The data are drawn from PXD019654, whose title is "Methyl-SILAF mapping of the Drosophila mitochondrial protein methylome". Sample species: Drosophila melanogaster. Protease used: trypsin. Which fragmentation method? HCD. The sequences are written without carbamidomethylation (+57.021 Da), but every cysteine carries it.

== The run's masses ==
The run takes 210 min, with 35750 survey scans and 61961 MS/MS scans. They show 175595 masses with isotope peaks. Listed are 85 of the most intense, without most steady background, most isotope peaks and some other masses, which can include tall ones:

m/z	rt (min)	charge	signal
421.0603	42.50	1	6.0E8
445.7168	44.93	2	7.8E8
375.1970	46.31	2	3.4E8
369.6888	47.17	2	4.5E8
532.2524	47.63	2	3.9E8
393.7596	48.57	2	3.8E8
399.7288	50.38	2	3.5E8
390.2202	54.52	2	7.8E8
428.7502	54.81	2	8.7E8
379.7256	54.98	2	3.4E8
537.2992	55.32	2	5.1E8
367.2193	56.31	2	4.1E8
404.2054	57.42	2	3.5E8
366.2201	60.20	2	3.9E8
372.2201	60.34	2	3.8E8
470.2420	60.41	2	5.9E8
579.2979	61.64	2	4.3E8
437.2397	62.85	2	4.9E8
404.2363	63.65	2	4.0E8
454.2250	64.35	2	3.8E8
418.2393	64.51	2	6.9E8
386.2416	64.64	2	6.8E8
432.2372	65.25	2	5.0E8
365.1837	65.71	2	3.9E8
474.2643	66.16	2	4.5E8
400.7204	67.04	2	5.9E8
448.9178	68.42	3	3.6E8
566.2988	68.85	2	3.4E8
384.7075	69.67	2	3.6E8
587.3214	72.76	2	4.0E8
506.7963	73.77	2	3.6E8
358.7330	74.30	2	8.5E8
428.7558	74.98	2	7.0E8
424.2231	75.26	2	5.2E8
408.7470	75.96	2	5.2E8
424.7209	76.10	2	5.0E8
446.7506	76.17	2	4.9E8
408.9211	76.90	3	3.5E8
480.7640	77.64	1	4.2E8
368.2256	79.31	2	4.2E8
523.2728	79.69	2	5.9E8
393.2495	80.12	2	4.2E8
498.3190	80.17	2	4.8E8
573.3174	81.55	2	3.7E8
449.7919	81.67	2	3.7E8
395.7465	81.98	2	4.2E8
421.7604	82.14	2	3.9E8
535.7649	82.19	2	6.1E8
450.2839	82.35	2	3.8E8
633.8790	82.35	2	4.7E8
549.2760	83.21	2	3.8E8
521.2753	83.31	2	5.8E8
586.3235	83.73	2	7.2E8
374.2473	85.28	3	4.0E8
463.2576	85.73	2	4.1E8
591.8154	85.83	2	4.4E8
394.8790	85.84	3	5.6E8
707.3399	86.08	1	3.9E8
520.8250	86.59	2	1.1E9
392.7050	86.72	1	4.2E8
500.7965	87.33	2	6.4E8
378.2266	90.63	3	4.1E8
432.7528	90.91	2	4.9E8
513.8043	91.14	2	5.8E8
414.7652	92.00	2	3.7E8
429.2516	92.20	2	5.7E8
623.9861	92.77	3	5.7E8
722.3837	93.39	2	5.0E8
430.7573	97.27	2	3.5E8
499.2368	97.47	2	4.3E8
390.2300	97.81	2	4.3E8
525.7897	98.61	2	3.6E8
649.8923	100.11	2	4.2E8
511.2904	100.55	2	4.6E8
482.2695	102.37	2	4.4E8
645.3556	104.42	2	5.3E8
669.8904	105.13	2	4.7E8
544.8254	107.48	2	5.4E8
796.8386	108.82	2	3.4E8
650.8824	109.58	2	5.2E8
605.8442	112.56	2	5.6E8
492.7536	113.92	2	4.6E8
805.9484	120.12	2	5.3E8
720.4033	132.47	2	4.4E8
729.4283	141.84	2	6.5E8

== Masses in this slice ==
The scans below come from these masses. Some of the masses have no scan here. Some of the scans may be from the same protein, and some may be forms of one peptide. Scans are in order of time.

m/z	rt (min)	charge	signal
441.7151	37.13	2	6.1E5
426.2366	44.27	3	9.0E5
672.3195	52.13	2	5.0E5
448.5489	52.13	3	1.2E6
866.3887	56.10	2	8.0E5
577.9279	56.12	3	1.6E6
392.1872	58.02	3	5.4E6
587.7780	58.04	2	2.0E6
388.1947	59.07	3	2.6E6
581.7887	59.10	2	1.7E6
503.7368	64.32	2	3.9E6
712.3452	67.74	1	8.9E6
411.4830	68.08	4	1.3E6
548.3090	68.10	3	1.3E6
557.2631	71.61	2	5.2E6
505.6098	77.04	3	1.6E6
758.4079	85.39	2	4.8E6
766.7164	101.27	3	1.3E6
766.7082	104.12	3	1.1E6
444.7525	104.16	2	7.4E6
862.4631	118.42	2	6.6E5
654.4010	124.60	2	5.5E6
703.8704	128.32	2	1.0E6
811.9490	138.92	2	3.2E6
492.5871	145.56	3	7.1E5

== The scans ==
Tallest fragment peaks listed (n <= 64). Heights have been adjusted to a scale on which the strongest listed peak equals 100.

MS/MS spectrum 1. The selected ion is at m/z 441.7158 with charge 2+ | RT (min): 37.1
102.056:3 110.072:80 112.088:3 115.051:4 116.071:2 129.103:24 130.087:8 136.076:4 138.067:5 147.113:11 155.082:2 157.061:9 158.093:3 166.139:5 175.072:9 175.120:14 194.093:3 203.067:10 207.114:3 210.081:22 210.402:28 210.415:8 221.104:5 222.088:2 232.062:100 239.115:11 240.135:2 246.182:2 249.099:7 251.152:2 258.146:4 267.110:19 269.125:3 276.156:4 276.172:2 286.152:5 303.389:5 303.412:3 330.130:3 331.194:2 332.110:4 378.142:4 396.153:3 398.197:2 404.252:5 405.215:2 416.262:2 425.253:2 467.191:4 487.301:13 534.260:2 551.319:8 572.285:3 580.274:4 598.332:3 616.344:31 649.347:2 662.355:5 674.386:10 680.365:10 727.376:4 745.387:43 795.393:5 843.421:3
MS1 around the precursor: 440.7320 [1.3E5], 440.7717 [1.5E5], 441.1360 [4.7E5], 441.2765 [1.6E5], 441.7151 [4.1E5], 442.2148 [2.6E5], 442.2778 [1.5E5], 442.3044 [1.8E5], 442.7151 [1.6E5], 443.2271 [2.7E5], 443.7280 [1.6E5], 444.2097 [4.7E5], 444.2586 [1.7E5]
Putative peptide: SDEFKEK
Conf.: 0.90
Fragment assignments: Imm-E at 102.056; y1-H2O at 129.103; y1-NH3 at 130.087; y1 at 147.113; a2 at 175.072; b2 at 203.067; y2-H2O at 258.146; y2 at 276.156; b3 at 332.110; y6^2 at 398.197; y3 at 404.252; y4 at 551.319; y5-H2O at 662.355; y5 at 680.365; y6 at 795.393

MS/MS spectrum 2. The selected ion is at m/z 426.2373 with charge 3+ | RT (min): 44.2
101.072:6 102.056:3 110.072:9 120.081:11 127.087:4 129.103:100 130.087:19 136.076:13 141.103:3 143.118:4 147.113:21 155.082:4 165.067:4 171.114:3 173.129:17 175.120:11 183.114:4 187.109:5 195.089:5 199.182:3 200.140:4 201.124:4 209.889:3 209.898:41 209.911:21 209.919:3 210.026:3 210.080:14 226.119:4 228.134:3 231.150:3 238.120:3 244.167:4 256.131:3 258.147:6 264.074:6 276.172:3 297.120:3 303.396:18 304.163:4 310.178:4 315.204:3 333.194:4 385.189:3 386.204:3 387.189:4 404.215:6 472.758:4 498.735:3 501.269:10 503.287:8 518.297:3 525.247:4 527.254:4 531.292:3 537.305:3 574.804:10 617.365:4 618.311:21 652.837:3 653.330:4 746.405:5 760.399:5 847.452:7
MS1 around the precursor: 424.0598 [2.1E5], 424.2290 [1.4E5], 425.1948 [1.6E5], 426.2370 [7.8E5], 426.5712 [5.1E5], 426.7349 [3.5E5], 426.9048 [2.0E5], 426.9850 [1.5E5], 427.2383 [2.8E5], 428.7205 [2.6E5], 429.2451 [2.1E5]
Putative peptide: KFGPTKDVQEK
Conf.: 0.99
Fragment assignments: Imm-Q at 101.072; Imm-E at 102.056; Imm-F at 120.081; y1-H2O at 129.103; y1-NH3 at 130.087; y1 at 147.113; int(GPT-H2O) at 238.120; int(GPT) at 256.131; y2-H2O at 258.147; b2 at 276.172; b3 at 333.194; y3-H2O at 386.204; y3-NH3 at 387.189; y3 at 404.215; y8^2 at 472.758; y4 at 503.287; b5 at 531.292; y10^2 at 574.804; y5 at 618.311; y6 at 746.405; y7 at 847.452

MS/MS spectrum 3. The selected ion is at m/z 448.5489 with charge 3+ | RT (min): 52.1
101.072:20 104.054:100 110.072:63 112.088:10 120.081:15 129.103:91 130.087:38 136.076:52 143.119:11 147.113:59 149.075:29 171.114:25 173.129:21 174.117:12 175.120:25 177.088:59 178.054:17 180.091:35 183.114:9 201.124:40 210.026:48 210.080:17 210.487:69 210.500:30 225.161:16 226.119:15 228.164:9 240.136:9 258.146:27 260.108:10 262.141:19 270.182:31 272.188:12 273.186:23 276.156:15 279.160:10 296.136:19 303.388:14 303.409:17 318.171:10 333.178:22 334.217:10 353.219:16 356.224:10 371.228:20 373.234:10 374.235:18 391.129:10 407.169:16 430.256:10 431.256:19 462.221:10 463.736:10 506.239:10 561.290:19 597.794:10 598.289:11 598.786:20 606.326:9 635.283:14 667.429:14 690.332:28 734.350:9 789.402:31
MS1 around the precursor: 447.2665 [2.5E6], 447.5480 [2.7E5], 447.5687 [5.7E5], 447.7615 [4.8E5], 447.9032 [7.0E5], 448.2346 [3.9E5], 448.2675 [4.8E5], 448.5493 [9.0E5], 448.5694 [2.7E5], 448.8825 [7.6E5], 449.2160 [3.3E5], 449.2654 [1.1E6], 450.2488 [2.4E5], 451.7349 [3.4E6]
Putative peptide: MQTGHVEVEADK
Conf.: 0.99
Fragment assignments: Imm-Q at 101.072; Imm-M at 104.054; Imm-H at 110.072; y1-H2O at 129.103; y1-NH3 at 130.087; y1 at 147.113; b2 at 260.108; y2 at 262.141; int(TGH) at 296.136; y3 at 333.178; y4 at 462.221; y8^2 at 463.736; b9^2 at 506.239; y5 at 561.290; y11-H2O^2 at 597.794; y11-NH3^2 at 598.289; y6 at 690.332; y7 at 789.402

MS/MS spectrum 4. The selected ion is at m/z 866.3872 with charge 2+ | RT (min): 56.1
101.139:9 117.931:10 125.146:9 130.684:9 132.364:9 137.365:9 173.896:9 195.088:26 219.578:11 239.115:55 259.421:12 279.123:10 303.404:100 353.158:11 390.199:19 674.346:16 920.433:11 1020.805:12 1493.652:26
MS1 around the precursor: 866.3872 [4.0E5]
Putative peptide: THNCGELTSNDINEK
Conf.: 0.90
Fragment assignments: b2 at 239.115; b3 at 353.158; y3 at 390.199; y8 at 920.433; y13 at 1493.652

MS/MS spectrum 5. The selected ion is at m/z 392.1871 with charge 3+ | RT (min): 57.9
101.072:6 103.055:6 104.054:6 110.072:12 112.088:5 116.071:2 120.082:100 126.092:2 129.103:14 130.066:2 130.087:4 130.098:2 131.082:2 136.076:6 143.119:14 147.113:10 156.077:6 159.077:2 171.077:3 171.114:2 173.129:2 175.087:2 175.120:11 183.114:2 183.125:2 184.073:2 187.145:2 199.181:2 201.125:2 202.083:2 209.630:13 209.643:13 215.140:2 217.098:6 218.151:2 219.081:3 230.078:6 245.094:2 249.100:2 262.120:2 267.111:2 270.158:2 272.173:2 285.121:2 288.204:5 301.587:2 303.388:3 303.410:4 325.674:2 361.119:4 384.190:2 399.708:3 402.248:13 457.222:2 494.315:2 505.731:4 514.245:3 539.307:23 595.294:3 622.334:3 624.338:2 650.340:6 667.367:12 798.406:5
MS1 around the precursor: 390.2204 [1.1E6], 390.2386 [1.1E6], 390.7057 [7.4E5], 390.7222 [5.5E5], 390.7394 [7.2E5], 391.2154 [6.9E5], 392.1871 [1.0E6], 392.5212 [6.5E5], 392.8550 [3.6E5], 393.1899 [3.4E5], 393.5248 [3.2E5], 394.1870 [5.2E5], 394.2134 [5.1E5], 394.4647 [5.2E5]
Putative peptide: FNDMQHNLR
Conf.: 0.99
Fragment assignments: Imm-Q at 101.072; Imm-M at 104.054; Imm-H at 110.072; Imm-R-NH3 at 112.088; Imm-F at 120.082; y1 at 175.120; int(ND-CO) at 202.083; int(ND) at 230.078; b2-NH3 at 245.094; b2 at 262.120; y4^2 at 270.158; y2 at 288.204; y5-NH3^2 at 325.674; int(NDM) at 361.119; y6^2 at 399.708; y3 at 402.248; y7^2 at 457.222; y8-NH3^2 at 505.731; y8^2 at 514.245; y4 at 539.307; y5-NH3 at 650.340; y5 at 667.367; y6 at 798.406

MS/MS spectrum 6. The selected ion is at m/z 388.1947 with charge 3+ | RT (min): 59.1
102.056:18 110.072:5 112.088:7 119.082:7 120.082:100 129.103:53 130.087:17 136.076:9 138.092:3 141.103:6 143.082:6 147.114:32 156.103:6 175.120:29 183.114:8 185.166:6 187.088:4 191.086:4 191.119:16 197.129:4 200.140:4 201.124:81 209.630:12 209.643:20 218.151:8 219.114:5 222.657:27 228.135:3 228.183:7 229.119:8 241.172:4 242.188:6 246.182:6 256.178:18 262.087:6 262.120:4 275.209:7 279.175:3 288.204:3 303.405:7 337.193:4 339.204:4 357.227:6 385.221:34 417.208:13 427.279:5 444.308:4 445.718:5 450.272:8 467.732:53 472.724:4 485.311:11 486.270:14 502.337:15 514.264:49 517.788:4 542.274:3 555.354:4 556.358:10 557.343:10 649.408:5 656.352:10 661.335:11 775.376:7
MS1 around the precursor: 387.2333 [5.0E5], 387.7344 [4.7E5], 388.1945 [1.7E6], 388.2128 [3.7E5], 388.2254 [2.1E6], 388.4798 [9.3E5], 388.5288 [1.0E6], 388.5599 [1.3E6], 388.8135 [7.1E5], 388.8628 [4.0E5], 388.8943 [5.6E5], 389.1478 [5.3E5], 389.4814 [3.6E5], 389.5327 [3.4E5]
Putative peptide: DLTCNDLRR
Conf.: 0.99
Fragment assignments: Imm-R-NH3 at 112.088; y1 at 175.120; a2 at 201.124; y3^2 at 222.657; b2 at 229.119; y5^2 at 337.193; y6^2 at 417.208; y3-NH3 at 427.279; y3 at 444.308; y7^2 at 467.732; y5-NH3 at 656.352
Likely interfering peptide: RVEEFNLKK/3 at m/z 388.23, with y1 at 147.114; b2 at 256.178; y2 at 275.209; b3 at 385.221; y4 at 502.337; b4 at 514.264; y5 at 649.408; b5 at 661.335; b6 at 775.376

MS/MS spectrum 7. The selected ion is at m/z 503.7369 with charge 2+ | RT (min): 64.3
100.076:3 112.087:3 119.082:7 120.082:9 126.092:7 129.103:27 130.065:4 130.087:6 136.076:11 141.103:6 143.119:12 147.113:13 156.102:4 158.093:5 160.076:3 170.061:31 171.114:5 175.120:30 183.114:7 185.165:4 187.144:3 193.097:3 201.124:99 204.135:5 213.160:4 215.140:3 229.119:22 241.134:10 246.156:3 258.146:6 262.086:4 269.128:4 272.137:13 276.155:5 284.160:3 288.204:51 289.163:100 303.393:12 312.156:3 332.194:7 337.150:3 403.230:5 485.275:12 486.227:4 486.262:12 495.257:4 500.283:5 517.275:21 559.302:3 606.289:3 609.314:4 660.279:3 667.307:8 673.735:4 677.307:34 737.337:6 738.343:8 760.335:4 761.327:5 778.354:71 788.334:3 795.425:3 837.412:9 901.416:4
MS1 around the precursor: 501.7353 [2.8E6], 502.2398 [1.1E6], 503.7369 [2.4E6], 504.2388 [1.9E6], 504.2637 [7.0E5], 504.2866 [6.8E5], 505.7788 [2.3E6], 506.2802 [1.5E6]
Relative to scan 6, the neutral mass is about 156.10 Da lighter. Shared peaks include scan 6's b2 and y1. Shifted by that mass: scan 6's y3 to 288.204 (y2 here).
Putative peptide: DLTCNDLR
Conf.: 0.99
Fragment assignments: Imm-R-NH3 at 112.087; y1-NH3 at 158.093; y1 at 175.120; int(LT-CO) at 187.144; a2 at 201.124; int(LT) at 215.140; b2 at 229.119; int(TC) at 262.086; y2 at 288.204; b3-H2O at 312.156; y3 at 403.230; y4 at 517.275; y5-NH3 at 660.279; y5 at 677.307; y6-NH3 at 761.327; y6 at 778.354

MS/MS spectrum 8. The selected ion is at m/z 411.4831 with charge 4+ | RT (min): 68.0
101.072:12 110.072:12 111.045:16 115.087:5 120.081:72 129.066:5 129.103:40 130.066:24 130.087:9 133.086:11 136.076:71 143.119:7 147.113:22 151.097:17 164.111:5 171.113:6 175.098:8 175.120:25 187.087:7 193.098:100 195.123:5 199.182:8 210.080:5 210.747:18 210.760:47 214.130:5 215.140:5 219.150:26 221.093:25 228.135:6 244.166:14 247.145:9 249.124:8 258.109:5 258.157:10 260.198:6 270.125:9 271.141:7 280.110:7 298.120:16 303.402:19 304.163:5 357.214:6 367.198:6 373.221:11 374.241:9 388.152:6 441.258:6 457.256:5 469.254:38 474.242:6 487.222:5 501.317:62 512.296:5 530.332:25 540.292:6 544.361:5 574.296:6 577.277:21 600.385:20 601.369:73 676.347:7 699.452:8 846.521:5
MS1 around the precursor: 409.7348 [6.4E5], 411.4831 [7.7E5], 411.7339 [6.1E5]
Putative peptide: RTPGGAQEFVVPTRK
Conf.: 0.99
Fragment assignments: Imm-Q at 101.072; Imm-F at 120.081; y1-H2O at 129.103; y1-NH3 at 130.087; y1 at 147.113; b2 at 258.157; a5 at 441.258; b5 at 469.254; y4 at 501.317; a6 at 512.296; b6 at 540.292; y5 at 600.385; y6 at 699.452; y7 at 846.521

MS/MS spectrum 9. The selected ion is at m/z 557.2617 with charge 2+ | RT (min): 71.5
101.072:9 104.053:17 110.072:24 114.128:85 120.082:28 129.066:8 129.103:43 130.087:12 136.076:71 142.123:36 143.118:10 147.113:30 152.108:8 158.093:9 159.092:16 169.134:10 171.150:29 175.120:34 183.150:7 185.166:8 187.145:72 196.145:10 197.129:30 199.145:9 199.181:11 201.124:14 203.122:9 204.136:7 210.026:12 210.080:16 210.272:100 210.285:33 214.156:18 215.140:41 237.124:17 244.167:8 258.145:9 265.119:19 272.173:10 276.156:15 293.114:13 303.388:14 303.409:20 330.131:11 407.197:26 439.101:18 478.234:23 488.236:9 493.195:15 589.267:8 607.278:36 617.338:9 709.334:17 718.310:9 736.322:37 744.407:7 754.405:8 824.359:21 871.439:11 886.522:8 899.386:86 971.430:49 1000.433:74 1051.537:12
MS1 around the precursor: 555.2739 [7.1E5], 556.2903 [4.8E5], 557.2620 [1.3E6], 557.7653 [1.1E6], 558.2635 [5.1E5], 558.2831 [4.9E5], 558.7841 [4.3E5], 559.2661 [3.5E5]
Putative peptide: ITYEEAMEK
Conf.: 0.99
Fragment assignments: Imm-M at 104.053; y1-H2O at 129.103; y1-NH3 at 130.087; Imm-Y at 136.076; y1 at 147.113; a2 at 187.145; b2-H2O at 197.129; b2 at 215.140; int(TY-CO) at 237.124; y2-H2O at 258.145; int(TY) at 265.119; y2 at 276.156; int(YE) at 293.114; int(EEA) at 330.131; y3 at 407.197; y4 at 478.234; int(YEEA) at 493.195; y5-H2O at 589.267; y5 at 607.278; y6-H2O at 718.310; y6 at 736.322; y7 at 899.386; y8 at 1000.433

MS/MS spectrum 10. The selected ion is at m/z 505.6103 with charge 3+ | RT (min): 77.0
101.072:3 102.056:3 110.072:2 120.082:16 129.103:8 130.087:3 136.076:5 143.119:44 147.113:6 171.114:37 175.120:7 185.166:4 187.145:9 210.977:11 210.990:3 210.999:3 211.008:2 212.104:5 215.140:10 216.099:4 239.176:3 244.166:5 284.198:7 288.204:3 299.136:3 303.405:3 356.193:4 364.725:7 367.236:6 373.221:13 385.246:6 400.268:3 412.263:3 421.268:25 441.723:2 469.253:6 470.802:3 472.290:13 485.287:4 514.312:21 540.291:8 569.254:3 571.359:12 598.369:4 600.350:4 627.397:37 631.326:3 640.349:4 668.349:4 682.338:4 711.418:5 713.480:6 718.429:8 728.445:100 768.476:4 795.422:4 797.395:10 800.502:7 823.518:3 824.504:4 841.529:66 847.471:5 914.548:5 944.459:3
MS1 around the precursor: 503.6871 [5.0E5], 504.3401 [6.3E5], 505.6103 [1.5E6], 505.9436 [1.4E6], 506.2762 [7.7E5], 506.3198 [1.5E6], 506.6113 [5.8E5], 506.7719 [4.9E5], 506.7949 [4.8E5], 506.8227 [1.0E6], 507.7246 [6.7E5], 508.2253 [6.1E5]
Against scan 8, the neutral mass is about 128.09 Da lighter. Recurring here: scan 8's b5 and b6. Shifted by that mass: that scan's y4 to 373.221 (y3 here), y5 to 472.290 (y4 here), y6 to 571.359 (y5 here), y7 to 718.429 (y6 here).
Putative peptide: RTPGGAQEFVVPTR
Conf.: 0.99
Fragment assignments: Imm-Q at 101.072; Imm-E at 102.056; Imm-F at 120.082; y1 at 175.120; y3-NH3 at 356.193; y3 at 373.221; b5 at 469.253; y4 at 472.290; b6 at 540.291; y5 at 571.359; b7 at 668.349; y6 at 718.429; b8 at 797.395; y7 at 847.471; b9 at 944.459

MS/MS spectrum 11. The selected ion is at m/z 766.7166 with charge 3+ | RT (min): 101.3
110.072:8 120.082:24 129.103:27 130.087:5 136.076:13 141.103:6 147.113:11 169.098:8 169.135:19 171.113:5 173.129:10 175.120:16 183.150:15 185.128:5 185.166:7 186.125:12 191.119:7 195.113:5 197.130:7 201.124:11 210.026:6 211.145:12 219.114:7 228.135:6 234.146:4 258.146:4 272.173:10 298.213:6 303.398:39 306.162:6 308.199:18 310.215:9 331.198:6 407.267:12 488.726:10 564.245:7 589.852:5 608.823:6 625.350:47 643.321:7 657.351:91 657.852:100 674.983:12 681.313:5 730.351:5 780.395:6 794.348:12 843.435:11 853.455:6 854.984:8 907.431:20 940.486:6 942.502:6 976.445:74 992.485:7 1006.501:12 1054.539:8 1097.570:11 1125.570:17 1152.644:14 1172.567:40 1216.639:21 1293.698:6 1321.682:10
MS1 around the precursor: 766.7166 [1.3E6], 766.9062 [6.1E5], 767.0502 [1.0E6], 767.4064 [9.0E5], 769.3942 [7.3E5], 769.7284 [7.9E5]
Putative peptide: SLNGRDPLSNAPVPISDEEMR via the M+1 peak
Conf.: 0.99
Fragment assignments: a2 at 173.129; y1 at 175.120; b2 at 201.124; y2 at 306.162; int(VPI) at 310.215; int(PVPI) at 407.267; y8^2 at 488.726; y4 at 564.245; b6 at 643.321; b8 at 853.455; b9 at 940.486; y8 at 976.445; b10 at 1054.539; a11 at 1097.570; b11 at 1125.570; y10 at 1172.567; a13 at 1293.698; b13 at 1321.682

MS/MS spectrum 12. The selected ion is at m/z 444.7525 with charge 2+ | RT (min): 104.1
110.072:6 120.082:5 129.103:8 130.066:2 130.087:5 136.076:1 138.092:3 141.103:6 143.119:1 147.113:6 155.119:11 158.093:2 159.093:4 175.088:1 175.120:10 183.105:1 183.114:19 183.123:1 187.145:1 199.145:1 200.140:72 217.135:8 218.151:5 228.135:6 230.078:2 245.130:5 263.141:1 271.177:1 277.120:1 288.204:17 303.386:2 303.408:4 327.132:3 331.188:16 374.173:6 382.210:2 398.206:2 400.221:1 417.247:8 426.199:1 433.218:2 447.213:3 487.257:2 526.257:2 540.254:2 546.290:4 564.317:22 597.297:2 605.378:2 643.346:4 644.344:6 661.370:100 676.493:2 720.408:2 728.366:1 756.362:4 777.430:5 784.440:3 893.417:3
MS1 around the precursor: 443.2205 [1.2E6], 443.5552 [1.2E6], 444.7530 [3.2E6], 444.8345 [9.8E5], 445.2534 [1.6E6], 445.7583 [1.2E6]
Putative peptide: NLPFEIR
Conf.: 0.98
Fragment assignments: Imm-F at 120.082; y1-NH3 at 158.093; y1 at 175.120; a2 at 200.140; int(PF-CO) at 217.135; b2 at 228.135; int(PF) at 245.130; y2-NH3 at 271.177; int(FE) at 277.120; y2 at 288.204; y5^2 at 331.188; int(PFE) at 374.173; y3-NH3 at 400.221; y3 at 417.247; int(LPFE) at 487.257; y4 at 564.317; y5-NH3 at 644.344; y5 at 661.370
Likely interfering peptide: FREWHHWLVGNIPGGDVAK/5 at m/z 444.43, with y1 at 147.113; y2 at 218.151; b3 at 433.218; y6 at 546.290; y7 at 643.346; b5 at 756.362; b6 at 893.417

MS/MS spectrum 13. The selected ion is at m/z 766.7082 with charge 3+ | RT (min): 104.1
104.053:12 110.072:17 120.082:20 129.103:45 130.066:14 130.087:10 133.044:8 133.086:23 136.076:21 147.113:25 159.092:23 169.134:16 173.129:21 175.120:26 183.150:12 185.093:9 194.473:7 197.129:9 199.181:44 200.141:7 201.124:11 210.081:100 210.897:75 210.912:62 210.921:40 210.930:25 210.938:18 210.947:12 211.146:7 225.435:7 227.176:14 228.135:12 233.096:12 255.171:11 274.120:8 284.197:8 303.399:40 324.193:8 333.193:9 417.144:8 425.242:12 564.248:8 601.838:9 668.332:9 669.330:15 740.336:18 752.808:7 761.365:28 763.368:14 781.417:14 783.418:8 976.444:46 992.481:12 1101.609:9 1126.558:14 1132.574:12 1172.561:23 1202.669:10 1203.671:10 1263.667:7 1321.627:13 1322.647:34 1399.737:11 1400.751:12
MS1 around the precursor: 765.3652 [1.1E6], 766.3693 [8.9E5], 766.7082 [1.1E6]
Putative peptide: SLNGRDPLSN[Deamidated]APVPISDEEMR
Conf.: 0.50
Next best: SLN[Deamidated]GRDPLSNAPVPISDEEMR (0.15)
Same sequence; the site is what is uncertain.
Fragment assignments, assuming the first: Imm-M at 104.053; a2 at 173.129; y1 at 175.120; b2 at 201.124; y4 at 564.248; y8 at 976.444; y18^2 at 992.481; b11 at 1126.558; y10 at 1172.561

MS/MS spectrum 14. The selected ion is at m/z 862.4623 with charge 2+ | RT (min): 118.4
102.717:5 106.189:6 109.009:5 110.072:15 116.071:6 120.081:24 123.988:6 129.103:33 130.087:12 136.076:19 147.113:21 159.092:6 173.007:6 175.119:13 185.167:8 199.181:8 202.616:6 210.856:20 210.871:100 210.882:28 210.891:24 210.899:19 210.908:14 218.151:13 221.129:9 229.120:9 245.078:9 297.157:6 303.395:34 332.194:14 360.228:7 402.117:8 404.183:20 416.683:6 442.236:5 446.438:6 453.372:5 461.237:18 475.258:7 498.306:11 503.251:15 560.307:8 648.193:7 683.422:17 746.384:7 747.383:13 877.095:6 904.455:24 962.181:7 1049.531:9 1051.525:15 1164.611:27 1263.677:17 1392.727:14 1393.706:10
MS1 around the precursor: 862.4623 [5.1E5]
Putative peptide: IRLDYQDFLVENAK
Conf.: 0.99
Fragment assignments: Imm-F at 120.081; y1-H2O at 129.103; y1-NH3 at 130.087; Imm-Y at 136.076; y1 at 147.113; y2 at 218.151; y3 at 332.194; int(FLV) at 360.228; y4 at 461.237; int(DFLV) at 475.258; b4 at 498.306; y5 at 560.307; b7 at 904.455; b8 at 1051.525; b9 at 1164.611; b10 at 1263.677; b11 at 1392.727

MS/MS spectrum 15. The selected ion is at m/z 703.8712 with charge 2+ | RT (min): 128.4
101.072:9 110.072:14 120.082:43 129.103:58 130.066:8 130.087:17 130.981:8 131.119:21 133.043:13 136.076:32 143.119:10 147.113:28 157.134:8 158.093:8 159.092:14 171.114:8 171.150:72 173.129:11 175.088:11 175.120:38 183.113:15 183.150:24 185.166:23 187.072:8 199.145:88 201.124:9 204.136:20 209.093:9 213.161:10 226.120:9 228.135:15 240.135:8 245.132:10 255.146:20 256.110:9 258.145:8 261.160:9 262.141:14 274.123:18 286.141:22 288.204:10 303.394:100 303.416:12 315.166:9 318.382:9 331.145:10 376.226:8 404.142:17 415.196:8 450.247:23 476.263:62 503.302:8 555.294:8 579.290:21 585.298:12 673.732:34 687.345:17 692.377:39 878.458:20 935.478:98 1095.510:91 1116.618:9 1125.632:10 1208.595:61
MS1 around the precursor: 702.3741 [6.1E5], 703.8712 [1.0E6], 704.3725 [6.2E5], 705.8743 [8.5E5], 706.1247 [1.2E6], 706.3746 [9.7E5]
Putative peptide: VVICGWLEFQR
Conf.: 0.99
Fragment assignments: Imm-Q at 101.072; Imm-F at 120.082; Imm-C(cam) at 133.043; y1-NH3 at 158.093; Imm-W at 159.092; a2 at 171.150; y1 at 175.120; int(VI-CO) at 185.166; b2 at 199.145; int(VI) at 213.161; int(IC) at 274.123; int(ICG) at 331.145; int(CGW) at 404.142; y3 at 450.247; y4 at 579.290; y5 at 692.377; y6 at 878.458; y7 at 935.478; y8 at 1095.510; y9 at 1208.595

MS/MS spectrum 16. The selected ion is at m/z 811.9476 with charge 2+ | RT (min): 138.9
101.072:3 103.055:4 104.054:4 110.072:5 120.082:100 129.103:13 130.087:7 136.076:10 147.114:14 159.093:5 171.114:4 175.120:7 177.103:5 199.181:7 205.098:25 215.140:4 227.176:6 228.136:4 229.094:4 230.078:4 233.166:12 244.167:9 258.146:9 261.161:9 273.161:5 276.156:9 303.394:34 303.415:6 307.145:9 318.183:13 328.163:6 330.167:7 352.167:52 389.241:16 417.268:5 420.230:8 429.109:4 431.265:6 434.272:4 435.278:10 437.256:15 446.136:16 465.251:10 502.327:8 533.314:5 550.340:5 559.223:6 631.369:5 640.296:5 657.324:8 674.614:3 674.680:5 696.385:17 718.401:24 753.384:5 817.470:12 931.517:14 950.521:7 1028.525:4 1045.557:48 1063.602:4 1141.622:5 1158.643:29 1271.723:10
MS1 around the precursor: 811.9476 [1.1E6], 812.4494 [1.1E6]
Putative peptide: FGFLLNNVSEIIEK
Conf.: 0.99
Fragment assignments: Imm-F at 120.082; y1-H2O at 129.103; y1-NH3 at 130.087; y1 at 147.114; a2 at 177.103; int(LL-CO) at 199.181; b2 at 205.098; int(LL) at 227.176; int(LN) at 228.136; int(NN) at 229.094; int(FL-CO) at 233.166; y2-H2O at 258.146; int(FL) at 261.161; y2 at 276.156; int(GFL) at 318.183; int(NNV) at 328.163; int(SEI) at 330.167; b3 at 352.167; y3 at 389.241; int(GFLL) at 431.265; a4 at 437.256; b4 at 465.251; y4 at 502.327; y5 at 631.369; y6 at 718.401; y7 at 817.470; y8 at 931.517; y9-NH3 at 1028.525; y9 at 1045.557; y10-NH3 at 1141.622; y10 at 1158.643; y11 at 1271.723

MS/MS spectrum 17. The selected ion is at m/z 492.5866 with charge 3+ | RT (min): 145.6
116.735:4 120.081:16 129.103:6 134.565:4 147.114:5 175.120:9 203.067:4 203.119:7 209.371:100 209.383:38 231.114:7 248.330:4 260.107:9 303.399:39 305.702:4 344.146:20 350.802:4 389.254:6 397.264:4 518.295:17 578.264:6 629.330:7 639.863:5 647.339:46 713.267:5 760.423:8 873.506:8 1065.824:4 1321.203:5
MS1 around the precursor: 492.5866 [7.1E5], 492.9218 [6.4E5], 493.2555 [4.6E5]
Putative peptide: DDIMQLIEETLR
Conf.: 0.99
Fragment assignments: y1 at 175.120; a2 at 203.067; b3 at 344.146; y3 at 389.254; y4 at 518.295; y5-H2O at 629.330; y5 at 647.339; y6 at 760.423; y7 at 873.506

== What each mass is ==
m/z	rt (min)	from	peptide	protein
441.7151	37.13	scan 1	SDEFKEK	AspRS-m
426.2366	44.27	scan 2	KFGPTKDVQEK	AspRS-m
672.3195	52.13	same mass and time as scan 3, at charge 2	MQTGHVEVEADK	AspRS-m
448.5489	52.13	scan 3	MQTGHVEVEADK	AspRS-m
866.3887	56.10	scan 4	THNCGELTSNDINEK	AspRS-m
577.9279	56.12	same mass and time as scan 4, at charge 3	THNCGELTSNDINEK	AspRS-m
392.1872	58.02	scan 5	FNDMQHNLR	AspRS-m
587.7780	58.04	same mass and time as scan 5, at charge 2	FNDMQHNLR	AspRS-m
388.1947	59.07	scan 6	DLTCNDLRR	AspRS-m
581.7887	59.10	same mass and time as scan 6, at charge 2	DLTCNDLRR	AspRS-m
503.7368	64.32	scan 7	DLTCNDLR	AspRS-m
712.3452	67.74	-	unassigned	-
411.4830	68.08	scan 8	RTPGGAQEFVVPTRK	AspRS-m
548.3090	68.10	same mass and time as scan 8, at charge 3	RTPGGAQEFVVPTRK	AspRS-m
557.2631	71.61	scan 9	ITYEEAMEK	AspRS-m
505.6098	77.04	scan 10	RTPGGAQEFVVPTR	AspRS-m
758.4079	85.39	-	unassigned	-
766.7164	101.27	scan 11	SLNGRDPLSNAPVPISDEEMR via the M+1 peak	AspRS-m
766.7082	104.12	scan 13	SLNGRDPLSN[Deamidated]APVPISDEEMR (uncertain)	AspRS-m, if the peptide is right
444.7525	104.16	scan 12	NLPFEIR	AspRS-m
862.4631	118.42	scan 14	IRLDYQDFLVENAK	AspRS-m
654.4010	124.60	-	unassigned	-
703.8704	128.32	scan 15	VVICGWLEFQR	AspRS-m
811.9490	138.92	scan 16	FGFLLNNVSEIIEK	AspRS-m
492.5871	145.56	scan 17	DDIMQLIEETLR	AspRS-m

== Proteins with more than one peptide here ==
- Scans 1, 2, 3, 4, 5, 6, 7, 8, 9, 10, 11, 12, 14, 15, 16 and 17: 16 peptides of Aspartyl-tRNA synthetase, mitochondrial, isoform D (AspRS-m, M9PDL2). These scans cover residues 292-300, 463-488, 545-556, 566-572, 592-600, 630-644, 703-714, 731-739, 749-769, 810-820, 862-875 and 1015-1035 of its 1139 residues. Scan 13 may belong here too.